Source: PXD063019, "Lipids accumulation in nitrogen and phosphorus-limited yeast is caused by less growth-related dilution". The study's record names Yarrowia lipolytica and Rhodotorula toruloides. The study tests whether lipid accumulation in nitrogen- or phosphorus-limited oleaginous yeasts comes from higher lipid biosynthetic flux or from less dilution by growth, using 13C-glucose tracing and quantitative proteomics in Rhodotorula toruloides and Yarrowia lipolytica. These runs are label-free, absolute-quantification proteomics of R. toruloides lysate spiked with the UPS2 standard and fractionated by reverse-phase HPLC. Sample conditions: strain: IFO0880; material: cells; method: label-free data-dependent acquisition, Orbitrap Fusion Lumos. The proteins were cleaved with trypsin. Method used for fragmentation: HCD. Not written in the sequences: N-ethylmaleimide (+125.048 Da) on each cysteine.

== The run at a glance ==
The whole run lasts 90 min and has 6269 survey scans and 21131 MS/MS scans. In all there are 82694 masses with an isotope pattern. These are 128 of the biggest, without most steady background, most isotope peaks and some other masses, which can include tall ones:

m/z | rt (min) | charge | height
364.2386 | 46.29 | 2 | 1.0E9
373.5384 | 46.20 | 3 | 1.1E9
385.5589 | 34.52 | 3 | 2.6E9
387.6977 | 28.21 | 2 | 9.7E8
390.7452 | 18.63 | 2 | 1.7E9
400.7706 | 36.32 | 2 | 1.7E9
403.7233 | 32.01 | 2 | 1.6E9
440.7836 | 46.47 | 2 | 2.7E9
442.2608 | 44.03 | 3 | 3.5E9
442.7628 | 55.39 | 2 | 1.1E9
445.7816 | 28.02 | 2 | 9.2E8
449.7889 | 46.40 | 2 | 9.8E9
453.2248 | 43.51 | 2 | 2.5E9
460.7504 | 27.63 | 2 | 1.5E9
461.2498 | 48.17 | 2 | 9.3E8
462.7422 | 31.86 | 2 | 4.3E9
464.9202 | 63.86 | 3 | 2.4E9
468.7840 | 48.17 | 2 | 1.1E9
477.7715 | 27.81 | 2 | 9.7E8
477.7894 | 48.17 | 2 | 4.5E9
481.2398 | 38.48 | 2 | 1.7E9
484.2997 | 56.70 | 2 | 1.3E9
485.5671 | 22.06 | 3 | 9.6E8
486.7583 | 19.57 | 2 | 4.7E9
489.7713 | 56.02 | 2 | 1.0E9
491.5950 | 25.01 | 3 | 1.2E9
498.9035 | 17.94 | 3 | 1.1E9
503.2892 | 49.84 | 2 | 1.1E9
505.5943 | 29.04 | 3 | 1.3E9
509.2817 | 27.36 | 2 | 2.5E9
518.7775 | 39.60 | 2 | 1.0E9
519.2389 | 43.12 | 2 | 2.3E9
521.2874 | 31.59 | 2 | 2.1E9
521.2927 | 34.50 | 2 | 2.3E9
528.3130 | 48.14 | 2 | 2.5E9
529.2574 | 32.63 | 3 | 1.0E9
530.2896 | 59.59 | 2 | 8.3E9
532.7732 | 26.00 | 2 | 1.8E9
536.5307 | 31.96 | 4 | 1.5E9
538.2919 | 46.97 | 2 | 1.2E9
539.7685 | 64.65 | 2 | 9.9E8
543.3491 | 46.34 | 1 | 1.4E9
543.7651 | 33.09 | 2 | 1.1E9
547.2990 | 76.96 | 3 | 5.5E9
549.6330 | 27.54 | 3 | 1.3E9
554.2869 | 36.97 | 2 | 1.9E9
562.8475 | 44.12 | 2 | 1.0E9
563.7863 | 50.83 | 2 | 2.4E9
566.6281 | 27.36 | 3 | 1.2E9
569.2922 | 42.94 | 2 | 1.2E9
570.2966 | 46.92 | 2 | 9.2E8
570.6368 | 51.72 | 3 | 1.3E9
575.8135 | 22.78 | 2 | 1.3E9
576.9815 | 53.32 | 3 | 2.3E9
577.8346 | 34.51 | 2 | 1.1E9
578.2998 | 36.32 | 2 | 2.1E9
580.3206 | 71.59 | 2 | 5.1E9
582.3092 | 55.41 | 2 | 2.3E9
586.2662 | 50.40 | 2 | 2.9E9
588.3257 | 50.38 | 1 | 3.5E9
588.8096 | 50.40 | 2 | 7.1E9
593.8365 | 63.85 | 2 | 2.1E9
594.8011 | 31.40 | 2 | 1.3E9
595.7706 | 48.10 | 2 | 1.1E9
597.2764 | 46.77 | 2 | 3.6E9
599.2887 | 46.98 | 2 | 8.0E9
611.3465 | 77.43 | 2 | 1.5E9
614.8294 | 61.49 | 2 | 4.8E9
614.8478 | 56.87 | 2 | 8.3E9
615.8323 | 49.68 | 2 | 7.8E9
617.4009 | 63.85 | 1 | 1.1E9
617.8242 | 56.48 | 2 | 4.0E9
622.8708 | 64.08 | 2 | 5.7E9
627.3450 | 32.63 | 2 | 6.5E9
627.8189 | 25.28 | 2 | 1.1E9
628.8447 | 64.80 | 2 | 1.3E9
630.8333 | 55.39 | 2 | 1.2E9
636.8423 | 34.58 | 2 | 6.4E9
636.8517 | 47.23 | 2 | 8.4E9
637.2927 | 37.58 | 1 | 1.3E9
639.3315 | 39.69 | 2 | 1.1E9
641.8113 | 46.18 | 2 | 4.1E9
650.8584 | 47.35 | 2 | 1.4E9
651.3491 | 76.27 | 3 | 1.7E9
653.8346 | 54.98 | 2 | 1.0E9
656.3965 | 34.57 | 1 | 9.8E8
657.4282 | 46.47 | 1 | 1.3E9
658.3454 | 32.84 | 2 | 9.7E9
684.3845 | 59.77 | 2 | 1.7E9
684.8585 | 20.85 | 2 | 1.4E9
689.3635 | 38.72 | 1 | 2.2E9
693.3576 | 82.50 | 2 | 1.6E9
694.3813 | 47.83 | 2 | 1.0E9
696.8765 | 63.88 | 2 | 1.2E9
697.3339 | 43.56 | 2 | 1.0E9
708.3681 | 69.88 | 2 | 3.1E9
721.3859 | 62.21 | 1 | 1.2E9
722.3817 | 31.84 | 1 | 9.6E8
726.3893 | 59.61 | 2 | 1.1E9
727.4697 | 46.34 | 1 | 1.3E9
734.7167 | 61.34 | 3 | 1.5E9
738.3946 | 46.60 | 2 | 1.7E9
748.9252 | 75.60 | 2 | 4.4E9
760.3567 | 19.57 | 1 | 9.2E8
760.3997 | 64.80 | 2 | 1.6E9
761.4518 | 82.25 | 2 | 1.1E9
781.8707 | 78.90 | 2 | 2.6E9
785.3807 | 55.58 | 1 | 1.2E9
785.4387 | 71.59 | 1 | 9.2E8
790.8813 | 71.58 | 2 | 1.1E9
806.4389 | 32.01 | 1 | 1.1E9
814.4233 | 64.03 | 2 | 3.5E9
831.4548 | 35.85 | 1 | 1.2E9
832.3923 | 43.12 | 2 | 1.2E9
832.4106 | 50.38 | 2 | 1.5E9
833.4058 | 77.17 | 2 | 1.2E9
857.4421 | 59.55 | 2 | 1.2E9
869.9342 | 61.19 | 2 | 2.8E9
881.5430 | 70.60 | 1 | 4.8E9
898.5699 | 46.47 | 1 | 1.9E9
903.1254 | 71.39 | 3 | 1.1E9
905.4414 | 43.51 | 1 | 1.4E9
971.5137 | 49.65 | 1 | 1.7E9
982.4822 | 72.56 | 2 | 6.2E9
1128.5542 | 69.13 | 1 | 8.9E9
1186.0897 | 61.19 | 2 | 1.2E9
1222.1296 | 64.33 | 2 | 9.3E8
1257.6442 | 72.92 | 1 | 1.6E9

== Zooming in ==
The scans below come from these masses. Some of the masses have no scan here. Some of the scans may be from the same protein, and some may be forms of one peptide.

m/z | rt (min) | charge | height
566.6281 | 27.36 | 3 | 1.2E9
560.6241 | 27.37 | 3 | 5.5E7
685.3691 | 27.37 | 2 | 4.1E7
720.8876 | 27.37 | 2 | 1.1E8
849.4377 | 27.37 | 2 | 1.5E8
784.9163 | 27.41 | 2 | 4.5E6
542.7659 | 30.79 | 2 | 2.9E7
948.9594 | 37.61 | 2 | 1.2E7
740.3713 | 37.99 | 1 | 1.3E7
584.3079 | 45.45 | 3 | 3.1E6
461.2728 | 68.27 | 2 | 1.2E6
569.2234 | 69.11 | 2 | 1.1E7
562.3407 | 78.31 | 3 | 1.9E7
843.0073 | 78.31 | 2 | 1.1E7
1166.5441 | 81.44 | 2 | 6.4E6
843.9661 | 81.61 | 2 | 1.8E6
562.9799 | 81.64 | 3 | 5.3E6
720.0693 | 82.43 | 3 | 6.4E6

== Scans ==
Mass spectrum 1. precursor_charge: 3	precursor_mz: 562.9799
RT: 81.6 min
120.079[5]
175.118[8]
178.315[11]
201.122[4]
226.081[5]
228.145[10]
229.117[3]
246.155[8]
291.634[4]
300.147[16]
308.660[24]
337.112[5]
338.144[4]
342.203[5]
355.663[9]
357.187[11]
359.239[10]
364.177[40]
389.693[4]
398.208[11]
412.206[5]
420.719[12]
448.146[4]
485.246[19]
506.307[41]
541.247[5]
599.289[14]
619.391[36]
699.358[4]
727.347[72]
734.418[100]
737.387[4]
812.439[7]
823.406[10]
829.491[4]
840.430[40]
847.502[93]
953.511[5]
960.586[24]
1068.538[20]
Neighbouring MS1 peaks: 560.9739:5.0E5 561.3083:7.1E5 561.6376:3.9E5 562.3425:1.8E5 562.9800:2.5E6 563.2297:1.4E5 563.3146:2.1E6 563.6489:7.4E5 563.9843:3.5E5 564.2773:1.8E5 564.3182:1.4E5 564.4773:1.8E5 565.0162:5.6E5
Best candidate: RAEQNQLLDIFLAR (0.99)
Peak identities:
- immonium F, 120.079
- y1, 175.118
- LD-28 internal, 201.122
- b2, 228.145
- LD internal, 229.117
- y2, 246.155
- b5-17^2, 291.634
- b5^2, 300.147
- LLD internal, 342.203
- b6-17^2, 355.663
- b3, 357.187
- y3, 359.239
- b6^2, 364.177
- b7-17^2, 412.206
- b7^2, 420.719
- b4, 485.246
- y4, 506.307
- b5, 599.289
- y5, 619.391
- b6, 727.347
- y6, 734.418
- a7, 812.439
- b7-17, 823.406
- y7-18, 829.491
- b7, 840.430
- y7, 847.502
- b8, 953.511
- y8, 960.586
- b9, 1068.538

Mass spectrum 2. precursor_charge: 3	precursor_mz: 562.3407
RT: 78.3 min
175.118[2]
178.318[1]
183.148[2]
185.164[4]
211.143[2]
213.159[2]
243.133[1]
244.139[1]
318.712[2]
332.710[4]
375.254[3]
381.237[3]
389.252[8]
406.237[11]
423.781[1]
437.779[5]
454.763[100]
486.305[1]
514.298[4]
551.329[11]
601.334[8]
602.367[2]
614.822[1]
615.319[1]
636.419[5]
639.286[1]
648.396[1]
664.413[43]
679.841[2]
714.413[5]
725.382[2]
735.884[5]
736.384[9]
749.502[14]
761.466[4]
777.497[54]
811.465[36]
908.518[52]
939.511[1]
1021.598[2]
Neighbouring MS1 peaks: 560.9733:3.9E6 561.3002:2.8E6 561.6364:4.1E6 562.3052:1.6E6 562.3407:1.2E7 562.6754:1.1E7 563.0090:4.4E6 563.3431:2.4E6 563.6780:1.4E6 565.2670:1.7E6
Best candidate: SRPPLILPPLSPLER (0.99)
Peak identities:
- y1, 175.118
- PL-28 internal, 183.148
- PL internal, 211.143
- LE internal, 243.133
- b2, 244.139
- b6^2, 332.710
- b7^2, 389.252
- y7^2, 406.237
- b8^2, 437.779
- y8^2, 454.763
- b9^2, 486.305
- y4, 514.298
- b5, 551.329
- y5, 601.334
- a6, 636.419
- b6, 664.413
- y6, 714.413
- a7, 749.502
- b7, 777.497
- y7, 811.465
- y8, 908.518
- y9, 1021.598

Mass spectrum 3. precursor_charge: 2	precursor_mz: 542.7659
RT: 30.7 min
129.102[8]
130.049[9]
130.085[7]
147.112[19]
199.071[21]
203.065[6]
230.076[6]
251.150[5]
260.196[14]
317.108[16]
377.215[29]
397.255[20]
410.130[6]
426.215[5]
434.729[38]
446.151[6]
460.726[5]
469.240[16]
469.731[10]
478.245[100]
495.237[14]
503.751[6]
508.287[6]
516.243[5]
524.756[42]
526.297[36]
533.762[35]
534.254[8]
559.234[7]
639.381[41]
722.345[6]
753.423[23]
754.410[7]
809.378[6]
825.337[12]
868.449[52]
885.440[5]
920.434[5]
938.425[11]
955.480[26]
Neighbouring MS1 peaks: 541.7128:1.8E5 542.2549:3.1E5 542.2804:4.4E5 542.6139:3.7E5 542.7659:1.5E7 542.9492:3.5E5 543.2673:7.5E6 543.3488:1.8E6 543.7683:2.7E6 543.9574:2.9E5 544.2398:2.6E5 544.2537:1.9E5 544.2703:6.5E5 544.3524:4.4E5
Best candidate: [Acetyl]-SSDNIEHLK (0.99)
Peak identities:
- y1-18, 129.102
- b1, 130.049
- y1-17, 130.085
- y1, 147.112
- b2-18, 199.071
- SD internal, 203.065
- DN internal, 230.076
- HL internal, 251.150
- y2, 260.196
- SDN internal, 317.108
- y6^2, 377.215
- y3, 397.255
- y7-17^2, 426.215
- y7^2, 434.729
- b4, 446.151
- y8-18^2, 469.240
- y8-17^2, 469.731
- y8^2, 478.245
- y4-18, 508.287
- y4, 526.297
- prec-18^2, 533.762
- prec-17^2, 534.254
- b5, 559.234
- y5, 639.381
- y6, 753.423
- b7, 825.337
- y7, 868.449
- b8, 938.425
- y8, 955.480

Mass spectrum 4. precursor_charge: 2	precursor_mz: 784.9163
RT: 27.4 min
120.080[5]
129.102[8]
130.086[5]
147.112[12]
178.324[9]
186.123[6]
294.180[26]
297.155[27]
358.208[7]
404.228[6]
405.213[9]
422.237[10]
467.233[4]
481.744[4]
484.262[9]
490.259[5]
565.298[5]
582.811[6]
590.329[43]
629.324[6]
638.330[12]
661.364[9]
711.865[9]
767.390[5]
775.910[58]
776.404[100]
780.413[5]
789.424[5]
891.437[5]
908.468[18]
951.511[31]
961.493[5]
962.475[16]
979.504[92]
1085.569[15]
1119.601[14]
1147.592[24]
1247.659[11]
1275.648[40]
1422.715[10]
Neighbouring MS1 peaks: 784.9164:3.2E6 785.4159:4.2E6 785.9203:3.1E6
Best candidate: QAAGRPGAAGAAPAQFK (0.99)
Peak identities:
- immonium F, 120.080
- y1-18, 129.102
- y1-17, 130.086
- y1, 147.112
- y2, 294.180
- PAQ internal, 297.155
- y3-18, 404.228
- y3-17, 405.213
- y3, 422.237
- b5-17, 467.233
- b12-17^2, 481.744
- b5, 484.262
- b12^2, 490.259
- b14-18^2, 565.298
- y5, 590.329
- b15-18^2, 629.324
- b7, 638.330
- y6, 661.364
- b16^2, 711.865
- prec-18^2, 775.910
- prec-17^2, 776.404
- b9, 780.413
- y8, 789.424
- b11-17, 891.437
- b11, 908.468
- a12, 951.511
- b12-18, 961.493
- b12-17, 962.475
- b12, 979.504
- y12, 1085.569
- a14, 1119.601
- b14, 1147.592
- a15, 1247.659
- b15, 1275.648
- b16, 1422.715

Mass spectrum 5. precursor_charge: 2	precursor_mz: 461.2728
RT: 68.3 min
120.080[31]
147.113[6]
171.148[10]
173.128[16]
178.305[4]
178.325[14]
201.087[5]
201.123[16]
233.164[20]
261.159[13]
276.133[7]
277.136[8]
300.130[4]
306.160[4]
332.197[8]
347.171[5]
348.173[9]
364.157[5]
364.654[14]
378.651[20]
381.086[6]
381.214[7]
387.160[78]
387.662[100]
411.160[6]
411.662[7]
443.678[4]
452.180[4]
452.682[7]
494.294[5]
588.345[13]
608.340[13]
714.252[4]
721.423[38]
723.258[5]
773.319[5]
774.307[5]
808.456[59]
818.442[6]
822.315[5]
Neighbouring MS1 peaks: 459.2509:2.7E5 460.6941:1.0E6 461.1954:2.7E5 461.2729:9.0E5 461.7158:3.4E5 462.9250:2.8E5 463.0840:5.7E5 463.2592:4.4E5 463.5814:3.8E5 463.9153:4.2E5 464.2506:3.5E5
Best candidate: LSLNLSFK (0.99)
Peak identities:
- immonium F, 120.080
- y1, 147.113
- a2, 173.128
- b2, 201.123
- y3, 381.214
- y4, 494.294
- y5, 608.340
- y6, 721.423
- y7, 808.456

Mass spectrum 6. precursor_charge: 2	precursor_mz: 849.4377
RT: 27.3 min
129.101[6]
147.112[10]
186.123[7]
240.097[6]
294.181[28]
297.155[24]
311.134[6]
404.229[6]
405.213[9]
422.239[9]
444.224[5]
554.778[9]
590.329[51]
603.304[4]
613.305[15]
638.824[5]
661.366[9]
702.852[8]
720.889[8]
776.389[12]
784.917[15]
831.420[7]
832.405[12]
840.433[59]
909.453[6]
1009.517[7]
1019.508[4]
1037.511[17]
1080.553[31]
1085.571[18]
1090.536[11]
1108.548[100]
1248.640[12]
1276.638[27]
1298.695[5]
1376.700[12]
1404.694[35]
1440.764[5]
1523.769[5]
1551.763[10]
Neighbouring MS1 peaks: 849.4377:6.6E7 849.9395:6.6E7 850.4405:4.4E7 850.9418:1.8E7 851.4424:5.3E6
Relative to scan 4, this peptide measures about 129.04 Da heavier. Recurring here: scan 4's y1, y2, y3, y5, y6 and y12. Moved by the same mass, divided by the ion's charge: scan 4's b5 to 613.305 (b6 here), b9 to 909.453 (b10 here), b11 to 1037.511 (b12 here), b12 to 1108.548 (b13 here), b12^2 to 554.778 (b13^2 here).
Best candidate: EQAAGRPGAAGAAPAQFK (0.99)
Peak identities:
- y1-18, 129.101
- y1, 147.112
- b2-18, 240.097
- y2, 294.181
- PAQ internal, 297.155
- b3-18, 311.134
- y3-18, 404.229
- y3-17, 405.213
- y3, 422.239
- PAQF internal, 444.224
- b13^2, 554.778
- y5, 590.329
- b14^2, 603.304
- b6, 613.305
- b15^2, 638.824
- y6, 661.366
- b16^2, 702.852
- y16^2, 720.889
- b17^2, 776.389
- y17^2, 784.917
- prec-18^2, 840.433
- b10, 909.453
- a12, 1009.517
- b12-18, 1019.508
- b12, 1037.511
- a13, 1080.553
- y12, 1085.571
- b13-18, 1090.536
- b13, 1108.548
- a15, 1248.640
- b15, 1276.638
- y14, 1298.695
- a16, 1376.700
- b16, 1404.694
- y16, 1440.764
- a17, 1523.769
- b17, 1551.763

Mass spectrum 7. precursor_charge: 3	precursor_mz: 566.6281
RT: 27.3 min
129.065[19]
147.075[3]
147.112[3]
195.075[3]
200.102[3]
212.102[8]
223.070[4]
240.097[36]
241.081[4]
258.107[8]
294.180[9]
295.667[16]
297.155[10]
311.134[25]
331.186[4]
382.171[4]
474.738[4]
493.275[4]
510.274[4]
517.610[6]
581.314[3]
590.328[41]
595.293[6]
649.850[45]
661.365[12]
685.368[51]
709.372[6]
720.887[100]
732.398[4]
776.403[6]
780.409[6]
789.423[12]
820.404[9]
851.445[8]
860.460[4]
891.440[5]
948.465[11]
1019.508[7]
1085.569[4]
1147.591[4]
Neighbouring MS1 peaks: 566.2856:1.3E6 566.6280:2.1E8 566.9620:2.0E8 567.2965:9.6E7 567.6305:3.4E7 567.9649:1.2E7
Same neutral mass as scan 6, at another charge and at about the same time. The peaks in common include scan 6's y1, y2, y5, y6, y12 and y16^2.
Best candidate: EQAAGRPGAAGAAPAQFK (0.99)
Peak identities:
- AG internal, 129.065
- y1, 147.112
- QA internal, 200.102
- b2-18, 240.097
- b2-17, 241.081
- b2, 258.107
- y2, 294.180
- y5^2, 295.667
- PAQ internal, 297.155
- b3-18, 311.134
- y6^2, 331.186
- b4-18, 382.171
- b11-18^2, 474.738
- y4, 493.275
- y5, 590.328
- b6-18, 595.293
- y14^2, 649.850
- y6, 661.365
- y15^2, 685.368
- y16^2, 720.887
- y7, 732.398
- y17-17^2, 776.403
- y8, 789.423
- b9-18, 820.404
- y9, 860.460
- b10-18, 891.440
- b11-18, 948.465
- b12-18, 1019.508
- y12, 1085.569

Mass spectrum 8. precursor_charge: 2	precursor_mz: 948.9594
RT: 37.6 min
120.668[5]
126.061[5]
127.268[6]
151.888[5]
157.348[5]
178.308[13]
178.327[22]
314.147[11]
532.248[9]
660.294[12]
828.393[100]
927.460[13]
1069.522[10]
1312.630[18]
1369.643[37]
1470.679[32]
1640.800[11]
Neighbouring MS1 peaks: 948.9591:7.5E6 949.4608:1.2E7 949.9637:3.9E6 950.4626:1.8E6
Best candidate: NAAGLTGGAEQVPAGAGAGGDR (0.90)
Peak identities:
- b4, 314.147
- y6, 532.248
- y8, 660.294
- y10, 828.393
- y11, 927.460
- b12, 1069.522
- y15, 1312.630
- y16, 1369.643
- y17, 1470.679
- y19, 1640.800

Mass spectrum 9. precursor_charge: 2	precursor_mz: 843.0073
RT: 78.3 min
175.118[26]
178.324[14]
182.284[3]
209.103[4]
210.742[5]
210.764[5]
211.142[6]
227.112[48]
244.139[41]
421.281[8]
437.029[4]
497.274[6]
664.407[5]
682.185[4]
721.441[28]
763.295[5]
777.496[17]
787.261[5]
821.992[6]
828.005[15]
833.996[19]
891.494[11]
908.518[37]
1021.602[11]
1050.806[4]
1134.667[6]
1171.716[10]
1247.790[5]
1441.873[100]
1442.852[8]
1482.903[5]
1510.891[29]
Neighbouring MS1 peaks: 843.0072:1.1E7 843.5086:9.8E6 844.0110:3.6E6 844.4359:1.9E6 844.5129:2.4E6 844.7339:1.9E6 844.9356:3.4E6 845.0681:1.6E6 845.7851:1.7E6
The same neutral mass as scan 2, at another charge and at about the same time. Shared peaks include scan 2's b2, b6, b7, y1, y8 and y9.
Best candidate: SRPPLILPPLSPLER (0.99)
Peak identities:
- y1, 175.118
- PL internal, 211.142
- b2-17, 227.112
- b2, 244.139
- PPLI internal, 421.281
- y4-17, 497.274
- b6, 664.407
- y13^2, 721.441
- b7, 777.496
- prec-18^2, 833.996
- y8-17, 891.494
- y8, 908.518
- y9, 1021.602
- b11, 1171.716
- y13, 1441.873
- a14, 1482.903
- b14, 1510.891

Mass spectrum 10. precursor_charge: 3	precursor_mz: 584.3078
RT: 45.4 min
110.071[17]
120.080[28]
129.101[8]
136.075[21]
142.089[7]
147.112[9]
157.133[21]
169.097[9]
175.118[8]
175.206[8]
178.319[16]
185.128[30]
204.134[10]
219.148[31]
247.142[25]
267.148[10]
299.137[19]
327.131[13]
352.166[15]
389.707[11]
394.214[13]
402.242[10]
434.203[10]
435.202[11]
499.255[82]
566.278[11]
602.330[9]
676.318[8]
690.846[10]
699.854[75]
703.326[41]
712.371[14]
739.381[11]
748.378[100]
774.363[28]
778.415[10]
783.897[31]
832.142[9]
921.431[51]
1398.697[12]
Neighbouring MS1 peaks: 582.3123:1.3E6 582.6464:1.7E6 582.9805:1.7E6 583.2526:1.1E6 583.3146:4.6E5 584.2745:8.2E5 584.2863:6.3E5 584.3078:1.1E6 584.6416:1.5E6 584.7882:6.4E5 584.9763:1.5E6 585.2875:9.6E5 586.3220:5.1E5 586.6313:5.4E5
Best candidate: IAAPPTLGDHPAYGSVGK (0.90)
Peak identities:
- immonium H, 110.071
- y1-18, 129.101
- immonium Y, 136.075
- y1, 147.112
- a2, 157.133
- AP internal, 169.097
- b2, 185.128
- y2, 204.134
- y8^2, 389.707
- y15^3, 499.255
- y14-18^2, 690.846
- y14^2, 699.854
- y15^2, 748.378
- y16^2, 783.897
- y14, 1398.697

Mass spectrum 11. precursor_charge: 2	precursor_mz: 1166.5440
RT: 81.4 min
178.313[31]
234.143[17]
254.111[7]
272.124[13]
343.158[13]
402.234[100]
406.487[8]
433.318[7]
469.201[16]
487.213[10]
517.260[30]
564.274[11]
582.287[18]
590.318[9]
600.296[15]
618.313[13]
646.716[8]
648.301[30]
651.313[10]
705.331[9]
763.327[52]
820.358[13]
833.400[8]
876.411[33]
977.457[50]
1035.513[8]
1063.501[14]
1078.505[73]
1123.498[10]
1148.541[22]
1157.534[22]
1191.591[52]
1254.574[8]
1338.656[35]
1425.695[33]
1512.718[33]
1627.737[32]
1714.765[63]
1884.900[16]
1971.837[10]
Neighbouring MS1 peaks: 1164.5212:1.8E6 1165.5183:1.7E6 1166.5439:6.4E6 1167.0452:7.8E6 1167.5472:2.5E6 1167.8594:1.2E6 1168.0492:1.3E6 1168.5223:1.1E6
Best candidate: TSTASGLSDSSFLTTLDMDPASK (0.99)
Peak identities:
- y2, 234.143
- b3-18, 272.124
- b4-18, 343.158
- y4, 402.234
- b6-18, 487.213
- y5, 517.260
- b7-18, 600.296
- b7, 618.313
- y6, 648.301
- b8, 705.331
- y7, 763.327
- b9, 820.358
- y8, 876.411
- y9, 977.457
- y21-18^2, 1063.501
- y10, 1078.505
- b12-18, 1123.498
- prec-18^2, 1157.534
- y11, 1191.591
- b13, 1254.574
- y12, 1338.656
- y13, 1425.695
- y14, 1512.718
- y15, 1627.737
- y16, 1714.765
- y18, 1884.900

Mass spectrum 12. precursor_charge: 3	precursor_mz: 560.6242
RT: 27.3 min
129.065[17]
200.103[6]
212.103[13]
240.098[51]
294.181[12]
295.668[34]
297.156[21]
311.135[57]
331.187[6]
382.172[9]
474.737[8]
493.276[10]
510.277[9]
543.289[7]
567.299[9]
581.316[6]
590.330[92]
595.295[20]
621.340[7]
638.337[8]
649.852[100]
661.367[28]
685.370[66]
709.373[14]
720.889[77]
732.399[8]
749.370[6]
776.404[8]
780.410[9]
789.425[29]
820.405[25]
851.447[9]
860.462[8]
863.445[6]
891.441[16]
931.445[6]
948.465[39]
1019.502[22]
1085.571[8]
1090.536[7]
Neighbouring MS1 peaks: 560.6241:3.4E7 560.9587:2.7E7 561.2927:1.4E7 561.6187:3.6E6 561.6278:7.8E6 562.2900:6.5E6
Relative to scan 6, this peptide measures about 18.01 Da lighter. Recurring here: that scan's y2, y5, y6, y12 and y16^2. Shifted by that mass: that scan's b6 to 595.295, b10 to 891.441, b12 to 1019.502, b13 to 1090.536.
Best candidate: [Glu->pyro-Glu]-EQAAGRPGAAGAAPAQFK (0.75)
Peak identities:
- AG internal, 129.065
- QA internal, 200.103
- a2, 212.103
- b2, 240.098
- y2, 294.181
- y5^2, 295.668
- PAQ internal, 297.156
- b3, 311.135
- y6^2, 331.187
- b4, 382.172
- b11^2, 474.737
- y4, 493.276
- y12^2, 543.289
- a6, 567.299
- y5, 590.330
- b6, 595.295
- y13^2, 621.340
- y14^2, 649.852
- y6, 661.367
- y15^2, 685.370
- y16^2, 720.889
- y7, 732.399
- b8, 749.370
- y17-17^2, 776.404
- y8, 789.425
- b9, 820.405
- y9, 860.462
- a10, 863.445
- b10, 891.441
- b11-17, 931.445
- b11, 948.465
- b12, 1019.502
- y12, 1085.571
- b13, 1090.536

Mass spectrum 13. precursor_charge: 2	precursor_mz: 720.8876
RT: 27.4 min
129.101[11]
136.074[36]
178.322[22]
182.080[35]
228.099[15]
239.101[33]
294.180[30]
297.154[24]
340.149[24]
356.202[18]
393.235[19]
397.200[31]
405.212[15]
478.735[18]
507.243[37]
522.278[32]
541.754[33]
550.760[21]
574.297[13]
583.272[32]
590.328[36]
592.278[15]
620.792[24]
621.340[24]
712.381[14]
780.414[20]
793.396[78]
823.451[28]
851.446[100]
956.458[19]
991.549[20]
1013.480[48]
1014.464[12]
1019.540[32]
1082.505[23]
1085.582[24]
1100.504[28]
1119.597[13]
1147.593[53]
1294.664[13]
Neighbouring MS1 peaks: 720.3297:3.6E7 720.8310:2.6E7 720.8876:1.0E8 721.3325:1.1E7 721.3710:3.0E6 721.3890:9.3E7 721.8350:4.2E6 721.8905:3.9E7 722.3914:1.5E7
Relative to scan 4, this peptide measures about 128.06 Da lighter. Shared peaks include scan 4's y2 and y5. Shifted by that mass: scan 4's b5 to 356.202 (b4 here), b11 to 780.414 (b10 here), b12 to 851.446 (b11 here), b14 to 1019.540 (b13 here), b15 to 1147.593 (b14 here).
Best candidate: AAGRPGAAGAAPAQFK (0.90)
Peak identities:
- y1-18, 129.101
- y2, 294.180
- PAQ internal, 297.154
- b4, 356.202
- y3-17, 405.212
- b14^2, 574.297
- y5, 590.328
- y13^2, 621.340
- prec-17^2, 712.381
- b10, 780.414
- a11, 823.451
- b11, 851.446
- b13, 1019.540
- a14, 1119.597
- b14, 1147.593
- b15, 1294.664

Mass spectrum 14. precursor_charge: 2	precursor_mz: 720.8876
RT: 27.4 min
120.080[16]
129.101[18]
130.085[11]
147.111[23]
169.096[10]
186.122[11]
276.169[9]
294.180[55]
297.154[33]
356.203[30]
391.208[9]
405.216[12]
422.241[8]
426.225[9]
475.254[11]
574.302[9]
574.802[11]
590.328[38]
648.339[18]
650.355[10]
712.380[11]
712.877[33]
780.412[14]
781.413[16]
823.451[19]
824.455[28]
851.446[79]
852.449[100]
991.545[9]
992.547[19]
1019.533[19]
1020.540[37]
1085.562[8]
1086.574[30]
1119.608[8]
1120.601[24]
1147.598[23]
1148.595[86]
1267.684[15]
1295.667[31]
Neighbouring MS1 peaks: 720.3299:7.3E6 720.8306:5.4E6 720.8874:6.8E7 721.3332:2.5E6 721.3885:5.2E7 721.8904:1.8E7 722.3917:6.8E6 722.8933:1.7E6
Same precursor as scan 13 and at about the same time. The peaks in common include that scan's b4, b10, b11, b13, b14, b14^2, y2 and y5.
Best candidate: AAGRPGAAGAAPAQFK (0.90)
Peak identities:
- immonium F, 120.080
- y1-18, 129.101
- y1-17, 130.085
- y1, 147.111
- y2-18, 276.169
- y2, 294.180
- PAQ internal, 297.154
- b4, 356.203
- y3-17, 405.216
- y3, 422.241
- b11^2, 426.225
- b14^2, 574.302
- b14^2 13C, 574.802
- y5, 590.328
- prec-17^2, 712.380
- b10, 780.412
- a11, 823.451
- b11, 851.446
- a13, 991.545
- b13, 1019.533
- y12, 1085.562
- b14, 1147.598

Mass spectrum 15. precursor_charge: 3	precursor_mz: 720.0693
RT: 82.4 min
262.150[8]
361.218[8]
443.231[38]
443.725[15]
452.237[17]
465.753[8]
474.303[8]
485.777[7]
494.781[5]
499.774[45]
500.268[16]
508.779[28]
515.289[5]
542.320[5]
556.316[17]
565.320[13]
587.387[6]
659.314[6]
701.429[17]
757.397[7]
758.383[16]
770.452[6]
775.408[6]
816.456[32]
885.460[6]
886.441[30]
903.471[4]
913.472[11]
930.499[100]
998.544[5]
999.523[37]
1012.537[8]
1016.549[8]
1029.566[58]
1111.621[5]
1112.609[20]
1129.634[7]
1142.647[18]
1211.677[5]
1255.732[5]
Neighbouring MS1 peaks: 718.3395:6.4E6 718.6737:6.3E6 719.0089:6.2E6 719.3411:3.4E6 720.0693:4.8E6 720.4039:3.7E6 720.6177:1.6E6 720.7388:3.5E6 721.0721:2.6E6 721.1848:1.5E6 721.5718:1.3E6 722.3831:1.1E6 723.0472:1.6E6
Best candidate: QPLEHAVQLLVNDNLLVSR (0.99)
Peak identities:
- y2, 262.150
- y3, 361.218
- b8-18^2, 443.231
- b8-17^2, 443.725
- b8^2, 452.237
- y8^2, 465.753
- y4, 474.303
- b9-18^2, 499.774
- b9-17^2, 500.268
- b9^2, 508.779
- y9^2, 515.289
- b10-18^2, 556.316
- b10^2, 565.320
- y5, 587.387
- b6-17, 659.314
- y6, 701.429
- b7-18, 757.397
- b7-17, 758.383
- b7, 775.408
- y7, 816.456
- b8-18, 885.460
- b8-17, 886.441
- b8, 903.471
- y8-17, 913.472
- y8, 930.499
- b9-18, 998.544
- b9-17, 999.523
- y9-17, 1012.537
- b9, 1016.549
- y9, 1029.566
- b10-18, 1111.621
- b10-17, 1112.609
- b10, 1129.634
- y10, 1142.647
- b11-17, 1211.677
- y11, 1255.732

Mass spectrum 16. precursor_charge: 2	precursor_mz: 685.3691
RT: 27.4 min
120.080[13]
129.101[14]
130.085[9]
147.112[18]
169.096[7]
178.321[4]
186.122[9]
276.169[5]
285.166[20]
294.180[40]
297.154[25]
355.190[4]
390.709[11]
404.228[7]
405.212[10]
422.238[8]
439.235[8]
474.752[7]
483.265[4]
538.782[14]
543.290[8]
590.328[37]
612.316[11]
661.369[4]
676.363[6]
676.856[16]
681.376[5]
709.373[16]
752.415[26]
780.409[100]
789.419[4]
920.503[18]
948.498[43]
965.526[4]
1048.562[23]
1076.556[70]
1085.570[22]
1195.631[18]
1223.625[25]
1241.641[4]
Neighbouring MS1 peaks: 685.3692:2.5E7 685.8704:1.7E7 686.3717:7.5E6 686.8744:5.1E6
Compared with scan 13, this peptide measures about 71.04 Da lighter. The two peak together, so the shorter may have broken off the longer in the ion source. The peaks in common include that scan's y2 and y5. Shifted by that mass: that scan's b4 to 285.166 (b3 here), b10 to 709.373 (b9 here), b11 to 780.409 (b10 here), b13 to 948.498 (b12 here), b14 to 1076.556 (b13 here).
Best candidate: AGRPGAAGAAPAQFK (0.99)
Peak identities:
- immonium F, 120.080
- y1-18, 129.101
- y1-17, 130.085
- y1, 147.112
- AP internal, 169.096
- y2-18, 276.169
- b3, 285.166
- y2, 294.180
- PAQ internal, 297.154
- b9^2, 355.190
- b10^2, 390.709
- y3-18, 404.228
- y3-17, 405.212
- y3, 422.238
- b12^2, 474.752
- b13^2, 538.782
- y12^2, 543.290
- y5, 590.328
- b14^2, 612.316
- y6, 661.369
- prec-18^2, 676.363
- prec-17^2, 676.856
- a9, 681.376
- b9, 709.373
- a10, 752.415
- b10, 780.409
- y8, 789.419
- a12, 920.503
- b12, 948.498
- a13, 1048.562
- b13, 1076.556
- y12, 1085.570
- a14, 1195.631
- b14, 1223.625

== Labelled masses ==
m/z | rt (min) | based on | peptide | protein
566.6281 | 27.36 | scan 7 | EQAAGRPGAAGAAPAQFK | Ras family-domain containing protein (A0A2T0A586)
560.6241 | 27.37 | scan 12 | [Glu->pyro-Glu]-EQAAGRPGAAGAAPAQFK (uncertain) | Ras family-domain containing protein (A0A2T0A586), if the peptide is right
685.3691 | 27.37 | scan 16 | AGRPGAAGAAPAQFK | Ras family-domain containing protein (A0A2T0A586)
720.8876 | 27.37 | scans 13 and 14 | AAGRPGAAGAAPAQFK | Ras family-domain containing protein (A0A2T0A586)
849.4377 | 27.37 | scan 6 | EQAAGRPGAAGAAPAQFK | Ras family-domain containing protein (A0A2T0A586)
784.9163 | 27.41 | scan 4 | QAAGRPGAAGAAPAQFK | Ras family-domain containing protein (A0A2T0A586)
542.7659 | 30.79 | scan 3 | [Acetyl]-SSDNIEHLK | Adenylate kinase (A0A0K3CHK1)
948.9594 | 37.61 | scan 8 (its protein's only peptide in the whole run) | NAAGLTGGAEQVPAGAGAGGDR | VASt domain-containing protein (A0A0K3CJ17) (rests on one peptide)
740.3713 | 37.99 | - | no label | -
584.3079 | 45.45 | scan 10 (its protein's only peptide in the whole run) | IAAPPTLGDHPAYGSVGK | Uncharacterized protein (A0A0K3C9Q4) (rests on one peptide)
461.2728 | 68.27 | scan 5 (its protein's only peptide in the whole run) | LSLNLSFK | Domain of Kin17 curved DNA-binding protein-domain containing protein (A0A2T0A2B7) (rests on one peptide)
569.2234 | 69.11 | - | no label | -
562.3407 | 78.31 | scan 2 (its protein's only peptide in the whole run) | SRPPLILPPLSPLER | Large ribosomal subunit protein mL46 (A0A511KRX3) (rests on one peptide)
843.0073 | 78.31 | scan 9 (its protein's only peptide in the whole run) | SRPPLILPPLSPLER | Large ribosomal subunit protein mL46 (A0A511KRX3) (rests on one peptide)
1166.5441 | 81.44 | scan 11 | TSTASGLSDSSFLTTLDMDPASK | BY PROTMAP: gi|472581748|gb|EMS19471.1| GARP complex subunit Vps53 [Rhodosporidium toruloides NP11] gi|647398288|emb|CDR42053.1| RHTO0S06e09230g1_1 [Rhodosporidium toruloides] (A0A0K3CCF6)
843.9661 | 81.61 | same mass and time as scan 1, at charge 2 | RAEQNQLLDIFLAR | BY PROTMAP: gi|472581748|gb|EMS19471.1| GARP complex subunit Vps53 [Rhodosporidium toruloides NP11] gi|647398288|emb|CDR42053.1| RHTO0S06e09230g1_1 [Rhodosporidium toruloides] (A0A0K3CCF6)
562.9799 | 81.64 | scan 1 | RAEQNQLLDIFLAR | BY PROTMAP: gi|472581748|gb|EMS19471.1| GARP complex subunit Vps53 [Rhodosporidium toruloides NP11] gi|647398288|emb|CDR42053.1| RHTO0S06e09230g1_1 [Rhodosporidium toruloides] (A0A0K3CCF6)
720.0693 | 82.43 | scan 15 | QPLEHAVQLLVNDNLLVSR | Adenylate kinase (A0A0K3CHK1)

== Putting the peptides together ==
- Scans 1 and 11: 2 peptides of BY PROTMAP: gi|472581748|gb|EMS19471.1| GARP complex subunit Vps53 [Rhodosporidium toruloides NP11] gi|647398288|emb|CDR42053.1| RHTO0S06e09230g1_1 [Rhodosporidium toruloides] (FGENESH: predicted gene_3.552, A0A0K3CCF6). These scans cover residues 741-777 of its 860 residues.
- Scans 3 and 15: 2 peptides of Adenylate kinase (FGENESH: predicted gene_7.363, A0A0K3CHK1). These scans cover residues 605-613 and 778-796 of its 891 residues.
- Scans 4, 6, 7, 13, 14 and 16: 4 peptides of Ras family-domain containing protein (AAT19DRAFT_15883, A0A2T0A586). These scans cover residues 188-205 of its 220 residues. Scan 12 may belong here too.